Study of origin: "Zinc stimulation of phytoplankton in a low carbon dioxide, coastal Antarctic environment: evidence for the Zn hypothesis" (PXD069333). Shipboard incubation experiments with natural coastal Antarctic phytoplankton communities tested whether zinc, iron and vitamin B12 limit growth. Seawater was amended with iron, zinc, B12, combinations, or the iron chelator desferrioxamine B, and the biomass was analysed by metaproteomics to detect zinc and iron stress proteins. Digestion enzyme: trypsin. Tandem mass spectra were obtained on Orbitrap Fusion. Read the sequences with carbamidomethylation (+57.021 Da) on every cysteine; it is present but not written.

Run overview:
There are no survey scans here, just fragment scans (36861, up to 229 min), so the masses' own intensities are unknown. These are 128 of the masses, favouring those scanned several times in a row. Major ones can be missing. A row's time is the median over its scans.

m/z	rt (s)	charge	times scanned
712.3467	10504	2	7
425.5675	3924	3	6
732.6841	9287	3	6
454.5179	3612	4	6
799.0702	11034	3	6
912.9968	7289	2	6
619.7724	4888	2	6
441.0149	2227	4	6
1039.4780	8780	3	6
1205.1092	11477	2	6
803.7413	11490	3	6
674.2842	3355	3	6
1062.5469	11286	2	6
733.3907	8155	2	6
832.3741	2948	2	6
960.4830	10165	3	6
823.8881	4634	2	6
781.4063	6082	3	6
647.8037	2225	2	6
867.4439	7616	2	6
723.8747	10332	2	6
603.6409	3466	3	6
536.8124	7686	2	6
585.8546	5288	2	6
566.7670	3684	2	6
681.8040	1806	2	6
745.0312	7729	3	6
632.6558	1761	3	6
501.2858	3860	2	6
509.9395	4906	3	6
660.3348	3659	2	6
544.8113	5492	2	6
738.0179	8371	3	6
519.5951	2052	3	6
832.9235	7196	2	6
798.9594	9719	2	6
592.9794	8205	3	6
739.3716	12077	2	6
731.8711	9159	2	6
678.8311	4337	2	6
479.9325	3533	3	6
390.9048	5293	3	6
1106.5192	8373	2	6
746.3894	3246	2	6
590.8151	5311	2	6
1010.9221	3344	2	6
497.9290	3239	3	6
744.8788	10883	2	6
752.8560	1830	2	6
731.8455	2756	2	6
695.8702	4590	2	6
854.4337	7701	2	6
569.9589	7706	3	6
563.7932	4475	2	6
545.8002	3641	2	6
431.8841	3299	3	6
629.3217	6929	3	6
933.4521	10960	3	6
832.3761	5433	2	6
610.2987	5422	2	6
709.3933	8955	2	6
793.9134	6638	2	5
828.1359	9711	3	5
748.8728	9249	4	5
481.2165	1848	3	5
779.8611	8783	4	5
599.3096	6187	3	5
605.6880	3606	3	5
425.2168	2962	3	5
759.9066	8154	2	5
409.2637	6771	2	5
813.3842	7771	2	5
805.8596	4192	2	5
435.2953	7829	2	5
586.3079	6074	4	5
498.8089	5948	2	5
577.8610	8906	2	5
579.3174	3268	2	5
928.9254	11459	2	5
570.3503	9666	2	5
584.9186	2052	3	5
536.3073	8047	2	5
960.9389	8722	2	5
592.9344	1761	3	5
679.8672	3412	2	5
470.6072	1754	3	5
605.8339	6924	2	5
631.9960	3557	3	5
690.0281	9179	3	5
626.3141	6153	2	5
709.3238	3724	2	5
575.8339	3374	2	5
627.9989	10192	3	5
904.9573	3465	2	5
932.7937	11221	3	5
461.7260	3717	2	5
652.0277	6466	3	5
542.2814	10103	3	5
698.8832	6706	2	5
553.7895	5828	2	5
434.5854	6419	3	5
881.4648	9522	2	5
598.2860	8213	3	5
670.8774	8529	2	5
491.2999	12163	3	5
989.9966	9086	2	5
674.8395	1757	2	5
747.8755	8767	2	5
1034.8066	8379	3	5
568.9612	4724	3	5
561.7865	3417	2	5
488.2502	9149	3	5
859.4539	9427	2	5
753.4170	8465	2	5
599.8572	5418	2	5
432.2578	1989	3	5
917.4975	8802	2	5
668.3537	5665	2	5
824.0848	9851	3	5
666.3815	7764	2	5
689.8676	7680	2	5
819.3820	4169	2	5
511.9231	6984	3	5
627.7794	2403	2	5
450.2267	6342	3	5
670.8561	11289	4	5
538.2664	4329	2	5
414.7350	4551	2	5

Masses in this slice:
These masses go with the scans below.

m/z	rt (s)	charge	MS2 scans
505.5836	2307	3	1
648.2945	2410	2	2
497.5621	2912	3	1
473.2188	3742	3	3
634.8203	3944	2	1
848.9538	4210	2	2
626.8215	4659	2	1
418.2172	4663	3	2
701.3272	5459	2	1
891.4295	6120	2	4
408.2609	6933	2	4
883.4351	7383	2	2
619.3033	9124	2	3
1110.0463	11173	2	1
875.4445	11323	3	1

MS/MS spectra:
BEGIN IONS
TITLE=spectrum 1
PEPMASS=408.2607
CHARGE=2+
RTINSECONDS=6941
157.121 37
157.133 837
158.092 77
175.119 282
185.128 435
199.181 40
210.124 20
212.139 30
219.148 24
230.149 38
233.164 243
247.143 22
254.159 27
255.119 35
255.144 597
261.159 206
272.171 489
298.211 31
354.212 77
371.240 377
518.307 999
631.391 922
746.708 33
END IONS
Peak annotations: [(175.119, "y1"), (272.171, "y2"), (371.240, "y3"), (518.307, "y4"), (631.391, "y5"), (185.128, "b2"), (298.211, "b3"), (158.092, "y1-NH3"), (254.159, "y2-H2O"), (255.144, "y2-NH3"), (354.212, "y3-NH3"), (157.133, "a2"), (219.148, "FV-CO internal"), (233.164, "LF-CO internal"), (247.143, "FV internal"), (261.159, "LF internal")]
Putative peptide: ALLFVPR
Confidence: 75%
Also possible: AILFVPR, probability 15%

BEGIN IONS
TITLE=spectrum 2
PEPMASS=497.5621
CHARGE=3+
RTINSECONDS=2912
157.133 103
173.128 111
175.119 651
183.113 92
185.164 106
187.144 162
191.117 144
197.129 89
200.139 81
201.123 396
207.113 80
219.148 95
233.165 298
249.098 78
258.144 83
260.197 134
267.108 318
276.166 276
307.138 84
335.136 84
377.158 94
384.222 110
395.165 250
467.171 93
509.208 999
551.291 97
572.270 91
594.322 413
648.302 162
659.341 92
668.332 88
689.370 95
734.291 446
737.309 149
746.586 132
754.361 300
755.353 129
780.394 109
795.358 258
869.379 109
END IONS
Peak annotations: [(260.197, "y2"), (594.322, "y6"), (869.379, "y8"), (267.108, "b2"), (395.165, "b3"), (509.208, "b4"), (249.098, "b2-H2O"), (377.158, "b3-H2O"), (335.136, "GGGY internal")]
Putative peptide: HEQNLDCGGGYIK
Confidence: 99%

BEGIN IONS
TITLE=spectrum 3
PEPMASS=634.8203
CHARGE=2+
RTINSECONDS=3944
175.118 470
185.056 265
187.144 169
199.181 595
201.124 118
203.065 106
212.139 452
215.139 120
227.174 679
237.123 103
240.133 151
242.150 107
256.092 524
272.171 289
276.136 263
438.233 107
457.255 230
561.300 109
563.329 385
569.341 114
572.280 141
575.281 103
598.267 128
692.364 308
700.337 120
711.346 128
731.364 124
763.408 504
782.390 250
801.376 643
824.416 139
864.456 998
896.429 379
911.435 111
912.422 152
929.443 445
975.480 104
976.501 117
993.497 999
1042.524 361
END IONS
Peak annotations: [(175.118, "y1"), (563.329, "y5"), (692.364, "y6"), (763.408, "y7"), (864.456, "y8"), (993.497, "y9"), (561.300, "y10++"), (276.136, "b2"), (975.480, "y9-H2O"), (212.139, "b2-CH4SO")]
Putative peptide: M(ox)KETAEAFLGR
Confidence: 99%

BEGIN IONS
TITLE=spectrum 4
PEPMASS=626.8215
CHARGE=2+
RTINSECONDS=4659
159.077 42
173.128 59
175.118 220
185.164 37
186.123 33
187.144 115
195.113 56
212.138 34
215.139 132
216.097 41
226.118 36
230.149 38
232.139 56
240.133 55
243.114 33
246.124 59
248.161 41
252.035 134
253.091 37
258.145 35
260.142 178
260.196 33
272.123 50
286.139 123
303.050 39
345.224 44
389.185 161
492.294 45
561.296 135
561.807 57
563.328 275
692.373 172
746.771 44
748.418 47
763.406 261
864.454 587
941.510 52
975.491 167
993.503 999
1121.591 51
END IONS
Relative to scan 3, the neutral mass is about 16.00 Da lighter. Recurring here: that scan's y1, y5, y6, y7, y8, y9 and y10++. Moved by the same mass: scan 3's b2 to 260.142.
Peak annotations: [(175.118, "y1"), (232.139, "y2"), (345.224, "y3"), (492.294, "y4"), (563.328, "y5"), (692.373, "y6"), (763.406, "y7"), (864.454, "y8"), (993.503, "y9"), (1121.591, "y10"), (561.296, "y10++"), (260.142, "b2"), (389.185, "b3"), (975.491, "y9-H2O"), (243.114, "b2-NH3"), (230.149, "KE-CO internal"), (240.133, "KE-H2O internal"), (258.145, "KE internal"), (272.123, "AEA internal")]
Putative peptide: MKETAEAFLGR
Confidence: 99%

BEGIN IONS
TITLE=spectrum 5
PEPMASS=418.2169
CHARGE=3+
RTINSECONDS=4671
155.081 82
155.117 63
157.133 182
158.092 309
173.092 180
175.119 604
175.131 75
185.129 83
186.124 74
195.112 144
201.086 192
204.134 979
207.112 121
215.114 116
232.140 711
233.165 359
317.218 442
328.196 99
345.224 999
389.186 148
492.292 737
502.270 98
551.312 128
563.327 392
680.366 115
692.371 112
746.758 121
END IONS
The same neutral mass as scan 4, at another charge and at about the same time. The peaks in common include scan 4's b3, y1, y2, y3, y4, y5 and y6.
Peak annotations: [(175.119, "y1"), (232.140, "y2"), (345.224, "y3"), (492.292, "y4"), (563.327, "y5"), (692.371, "y6"), (389.186, "b3"), (158.092, "y1-NH3"), (215.114, "y2-NH3"), (328.196, "y3-NH3"), (155.081, "TA-H2O internal"), (173.092, "TA internal"), (201.086, "AE internal")]
Putative peptide: MKETAEAFLGR
Confidence: 99%

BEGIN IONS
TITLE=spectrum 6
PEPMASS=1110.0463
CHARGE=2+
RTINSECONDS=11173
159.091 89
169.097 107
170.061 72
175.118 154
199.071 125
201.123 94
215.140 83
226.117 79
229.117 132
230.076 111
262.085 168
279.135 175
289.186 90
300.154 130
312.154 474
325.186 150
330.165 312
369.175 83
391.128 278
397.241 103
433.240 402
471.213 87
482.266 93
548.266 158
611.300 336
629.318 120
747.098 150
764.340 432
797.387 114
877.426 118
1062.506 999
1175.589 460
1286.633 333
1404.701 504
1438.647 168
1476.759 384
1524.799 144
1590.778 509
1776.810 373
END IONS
Peak annotations: [(289.186, "y3"), (433.240, "y5"), (548.266, "y6"), (764.340, "y8"), (877.426, "y9"), (1062.506, "y11"), (1175.589, "y12"), (1404.701, "y14"), (1590.778, "y15"), (330.165, "b3"), (629.318, "b6"), (201.123, "y2-NH3"), (1286.633, "y13-NH3"), (199.071, "b2-H2O"), (312.154, "b3-H2O"), (482.266, "b5-H2O"), (611.300, "b6-H2O"), (797.387, "b7-H2O"), (300.154, "LGE internal"), (159.091, "imm. W")]
Putative peptide: ESLLGEWTQIGQLSEDGSAAK
Confidence: 99%

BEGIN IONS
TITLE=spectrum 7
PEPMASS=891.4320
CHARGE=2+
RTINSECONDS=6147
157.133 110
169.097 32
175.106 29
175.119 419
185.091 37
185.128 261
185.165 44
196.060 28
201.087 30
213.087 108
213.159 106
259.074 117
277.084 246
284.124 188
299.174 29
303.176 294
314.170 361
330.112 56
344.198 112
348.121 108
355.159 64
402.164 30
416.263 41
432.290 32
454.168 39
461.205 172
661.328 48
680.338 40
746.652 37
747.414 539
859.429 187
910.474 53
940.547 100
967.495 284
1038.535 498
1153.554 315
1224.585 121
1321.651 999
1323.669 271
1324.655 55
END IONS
Peak annotations: [(175.119, "y1"), (303.176, "y3"), (416.263, "y4"), (747.414, "y7"), (910.474, "y8"), (967.495, "y9"), (1038.535, "y10"), (1153.554, "y11"), (1224.585, "y12"), (1321.651, "y13"), (661.328, "y13++"), (185.128, "b2"), (314.170, "b3"), (461.205, "b4"), (157.133, "a2"), (859.429, "precursor-CH4SO++"), (169.097, "PA internal"), (201.087, "AE internal"), (259.074, "EM(ox)-H2O internal"), (277.084, "EM(ox) internal"), (284.124, "PAD internal"), (330.112, "AEM(ox)-H2O internal"), (348.121, "AEM(ox) internal"), (355.159, "PADA internal")]
Putative peptide: LAEM(ox)PADAGYPAYLGAR
Confidence: 99%

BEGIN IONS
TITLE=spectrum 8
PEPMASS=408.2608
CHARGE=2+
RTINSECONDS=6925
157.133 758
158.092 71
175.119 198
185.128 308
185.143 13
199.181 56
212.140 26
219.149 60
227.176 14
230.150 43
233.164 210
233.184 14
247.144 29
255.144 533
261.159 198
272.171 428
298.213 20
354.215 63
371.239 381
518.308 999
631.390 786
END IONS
Peak annotations: [(175.119, "y1"), (272.171, "y2"), (371.239, "y3"), (518.308, "y4"), (631.390, "y5"), (185.128, "b2"), (298.213, "b3"), (158.092, "y1-NH3"), (255.144, "y2-NH3"), (354.215, "y3-NH3"), (157.133, "a2"), (199.181, "LL-CO internal"), (219.149, "FV-CO internal"), (227.176, "LL internal"), (233.164, "LF-CO internal"), (247.144, "FV internal"), (261.159, "LF internal")]
Putative peptide: ALLFVPR
Confidence: 75%
Also possible: AILFVPR, probability 15%

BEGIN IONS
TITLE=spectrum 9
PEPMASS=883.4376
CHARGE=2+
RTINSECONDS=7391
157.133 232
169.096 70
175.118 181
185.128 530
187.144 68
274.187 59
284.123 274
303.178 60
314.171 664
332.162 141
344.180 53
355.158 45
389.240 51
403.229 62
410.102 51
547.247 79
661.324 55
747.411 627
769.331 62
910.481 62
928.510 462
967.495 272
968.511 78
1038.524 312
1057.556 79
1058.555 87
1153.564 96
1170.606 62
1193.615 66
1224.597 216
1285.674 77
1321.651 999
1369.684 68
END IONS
Compared with scan 7, the neutral mass is about 15.99 Da lighter. Recurring here: that scan's y7, y8, y9, y10, y11, y12, y13 and y13++.
Peak annotations: [(175.118, "y1"), (303.178, "y3"), (747.411, "y7"), (910.481, "y8"), (967.495, "y9"), (1038.524, "y10"), (1153.564, "y11"), (1224.597, "y12"), (1321.651, "y13"), (661.324, "y13++"), (185.128, "b2"), (314.171, "b3"), (157.133, "a2"), (169.096, "PA internal"), (284.123, "PAD internal"), (332.162, "YPA internal"), (355.158, "PADA internal")]
Putative peptide: LAEMPADAGYPAYLGAR
Confidence: 90%

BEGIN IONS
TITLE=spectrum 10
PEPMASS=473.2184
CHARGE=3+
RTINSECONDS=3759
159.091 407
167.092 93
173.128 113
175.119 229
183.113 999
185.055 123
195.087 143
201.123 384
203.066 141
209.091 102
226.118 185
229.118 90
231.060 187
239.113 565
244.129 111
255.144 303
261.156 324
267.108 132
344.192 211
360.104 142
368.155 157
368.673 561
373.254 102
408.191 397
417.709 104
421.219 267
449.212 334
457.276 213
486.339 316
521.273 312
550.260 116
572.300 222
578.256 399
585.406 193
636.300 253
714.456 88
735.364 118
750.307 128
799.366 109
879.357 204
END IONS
Peak annotations: [(261.156, "y2"), (408.191, "y3"), (521.273, "y4"), (636.300, "y5"), (229.118, "b2"), (244.129, "y2-NH3"), (344.192, "y3-CH4SO"), (457.276, "y4-CH4SO"), (572.300, "y5-CH4SO"), (449.212, "b4-H2O"), (578.256, "b5-H2O"), (879.357, "b7-H2O"), (201.123, "a2"), (368.155, "THE internal"), (159.091, "imm. W")]
Putative peptide: EVTHEWDLM(ox)NK
Confidence: 99%

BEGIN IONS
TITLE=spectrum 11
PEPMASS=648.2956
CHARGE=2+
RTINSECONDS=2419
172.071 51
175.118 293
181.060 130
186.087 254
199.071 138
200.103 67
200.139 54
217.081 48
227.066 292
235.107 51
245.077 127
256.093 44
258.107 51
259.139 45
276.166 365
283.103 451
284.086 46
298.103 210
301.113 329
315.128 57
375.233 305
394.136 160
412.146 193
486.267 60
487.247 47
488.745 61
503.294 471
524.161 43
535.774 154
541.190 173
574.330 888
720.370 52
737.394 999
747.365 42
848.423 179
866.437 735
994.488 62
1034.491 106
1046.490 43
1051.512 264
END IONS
Peak annotations: [(175.118, "y1"), (276.166, "y2"), (574.330, "y5"), (737.394, "y6"), (866.437, "y7"), (994.488, "y8"), (1051.512, "y9"), (245.077, "b2"), (259.139, "y2-NH3"), (720.370, "y6-NH3"), (848.423, "y7-H2O"), (488.745, "y8-H2O++"), (1034.491, "y9-NH3"), (227.066, "b2-H2O"), (284.086, "b3-H2O"), (412.146, "b4-H2O"), (541.190, "b5-H2O"), (217.081, "a2"), (186.087, "GQ internal"), (258.107, "QE internal"), (301.113, "DGQ internal"), (315.128, "GQE internal")]
Putative peptide: EDGQEYGQITR
Confidence: 99%

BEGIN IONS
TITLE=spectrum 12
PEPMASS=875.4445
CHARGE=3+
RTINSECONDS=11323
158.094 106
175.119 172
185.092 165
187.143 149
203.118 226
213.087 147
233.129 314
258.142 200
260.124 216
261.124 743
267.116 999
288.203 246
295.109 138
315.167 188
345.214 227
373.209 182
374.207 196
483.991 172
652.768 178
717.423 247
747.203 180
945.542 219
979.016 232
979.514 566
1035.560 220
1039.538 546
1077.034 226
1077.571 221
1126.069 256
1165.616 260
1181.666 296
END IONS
Peak annotations: [(175.119, "y1"), (717.423, "y6"), (945.542, "y8"), (1181.666, "y10"), (979.016, "y17++"), (1035.560, "y18++"), (1165.616, "y20++"), (295.109, "b2"), (158.094, "y1-NH3"), (267.116, "a2"), (374.207, "PYI internal")]
Putative peptide: M(ox)FPYIYAEQNGIHVIDLIQTSR
Confidence: 90%

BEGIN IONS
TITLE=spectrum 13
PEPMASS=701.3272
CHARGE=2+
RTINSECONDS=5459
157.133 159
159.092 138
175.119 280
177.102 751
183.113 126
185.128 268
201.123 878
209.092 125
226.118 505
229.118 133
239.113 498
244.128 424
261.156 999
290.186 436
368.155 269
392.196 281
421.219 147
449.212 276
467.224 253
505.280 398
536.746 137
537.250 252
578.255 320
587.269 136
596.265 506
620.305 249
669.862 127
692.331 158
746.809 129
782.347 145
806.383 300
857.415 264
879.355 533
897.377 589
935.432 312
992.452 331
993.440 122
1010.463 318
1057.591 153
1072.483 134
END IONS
Compared with scan 10, this peptide measures about 15.99 Da lighter. Shared peaks include scan 10's b2 and y2. Moved by the same mass: that scan's y3 to 392.196, y4 to 505.280, y5 to 620.305.
Peak annotations: [(261.156, "y2"), (392.196, "y3"), (505.280, "y4"), (620.305, "y5"), (806.383, "y6"), (935.432, "y7"), (1072.483, "y8"), (536.746, "y8++"), (587.269, "y9++"), (229.118, "b2"), (467.224, "b4"), (596.265, "b5"), (782.347, "b6"), (897.377, "b7"), (1010.463, "b8"), (244.128, "y2-NH3"), (449.212, "b4-H2O"), (578.255, "b5-H2O"), (879.355, "b7-H2O"), (992.452, "b8-H2O"), (201.123, "a2"), (239.113, "TH internal"), (368.155, "THE internal"), (159.092, "imm. W")]
Putative peptide: EVTHEWDLMNK
Confidence: 99%

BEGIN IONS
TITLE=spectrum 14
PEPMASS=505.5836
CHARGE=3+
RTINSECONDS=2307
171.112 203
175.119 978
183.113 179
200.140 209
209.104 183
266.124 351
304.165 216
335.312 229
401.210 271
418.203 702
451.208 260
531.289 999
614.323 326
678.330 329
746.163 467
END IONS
Peak annotations: [(175.119, "y1"), (304.165, "y2"), (418.203, "y3"), (531.289, "y4"), (678.330, "y5"), (266.124, "b3"), (451.208, "b5"), (614.323, "y5-CH4SO"), (171.112, "GL internal")]
Putative peptide: AGHQGLATTM(ox)INER
Confidence: 99%

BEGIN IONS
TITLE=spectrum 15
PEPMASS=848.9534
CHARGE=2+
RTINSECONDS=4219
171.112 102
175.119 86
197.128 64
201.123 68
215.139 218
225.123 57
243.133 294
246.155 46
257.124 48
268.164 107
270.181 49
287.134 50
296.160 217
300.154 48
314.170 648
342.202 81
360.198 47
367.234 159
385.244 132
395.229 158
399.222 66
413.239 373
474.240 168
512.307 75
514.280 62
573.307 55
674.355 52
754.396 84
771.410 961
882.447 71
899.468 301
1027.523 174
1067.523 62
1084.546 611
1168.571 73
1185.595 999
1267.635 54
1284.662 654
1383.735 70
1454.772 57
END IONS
Peak annotations: [(175.119, "y1"), (246.155, "y2"), (360.198, "y3"), (474.240, "y4"), (573.307, "y5"), (674.355, "y6"), (771.410, "y7"), (899.468, "y8"), (1027.523, "y9"), (1084.546, "y10"), (1185.595, "y11"), (1284.662, "y12"), (1383.735, "y13"), (1454.772, "y14"), (243.133, "b2"), (314.170, "b3"), (413.239, "b4"), (512.307, "b5"), (882.447, "y8-NH3"), (1067.523, "y10-NH3"), (1168.571, "y11-NH3"), (1267.635, "y12-NH3"), (225.123, "b2-H2O"), (296.160, "b3-H2O"), (395.229, "b4-H2O"), (215.139, "a2"), (385.244, "a4"), (171.112, "AV internal"), (201.123, "VT internal"), (257.124, "QQ internal"), (270.181, "AVV internal"), (287.134, "TGQ internal")]
Putative peptide: ELAVVTGQQPTVNNAR
Confidence: 75%

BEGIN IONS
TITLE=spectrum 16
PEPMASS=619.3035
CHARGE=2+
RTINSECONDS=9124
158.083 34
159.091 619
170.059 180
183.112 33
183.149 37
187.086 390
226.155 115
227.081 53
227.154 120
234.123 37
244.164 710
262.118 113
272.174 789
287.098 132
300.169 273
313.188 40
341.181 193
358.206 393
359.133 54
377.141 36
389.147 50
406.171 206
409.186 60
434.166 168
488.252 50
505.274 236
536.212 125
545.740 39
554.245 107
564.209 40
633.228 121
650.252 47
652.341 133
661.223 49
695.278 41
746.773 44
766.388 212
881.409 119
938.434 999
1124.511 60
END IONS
Peak annotations: [(244.164, "y2"), (358.206, "y3"), (505.274, "y4"), (652.341, "y5"), (766.388, "y6"), (881.409, "y7"), (938.434, "y8"), (1124.511, "y9"), (300.169, "b2"), (226.155, "y2-H2O"), (341.181, "y3-NH3"), (488.252, "y4-NH3"), (554.245, "y9-NH3++"), (272.174, "a2"), (234.123, "NF-CO internal"), (262.118, "NF internal"), (287.098, "GDN internal"), (359.133, "WGD internal"), (377.141, "DNF internal"), (409.186, "NFF internal"), (434.166, "GDNF internal"), (159.091, "imm. W")]
Putative peptide: LWGDNFFNPK
Confidence: 99%

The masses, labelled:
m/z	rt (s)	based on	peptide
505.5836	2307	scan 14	AGHQGLATTM(ox)INER
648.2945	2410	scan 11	EDGQEYGQITR
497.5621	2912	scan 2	HEQNLDCGGGYIK
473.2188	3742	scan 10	EVTHEWDLM(ox)NK
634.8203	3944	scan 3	M(ox)KETAEAFLGR
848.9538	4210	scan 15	ELAVVTGQQPTVNNAR (uncertain)
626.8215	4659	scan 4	MKETAEAFLGR
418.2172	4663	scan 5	MKETAEAFLGR
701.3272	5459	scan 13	EVTHEWDLMNK
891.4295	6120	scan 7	LAEM(ox)PADAGYPAYLGAR
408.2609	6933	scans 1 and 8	ALLFVPR (I or L uncertain)
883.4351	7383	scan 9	LAEMPADAGYPAYLGAR
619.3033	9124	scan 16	LWGDNFFNPK
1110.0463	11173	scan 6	ESLLGEWTQIGQLSEDGSAAK
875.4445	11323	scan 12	M(ox)FPYIYAEQNGIHVIDLIQTSR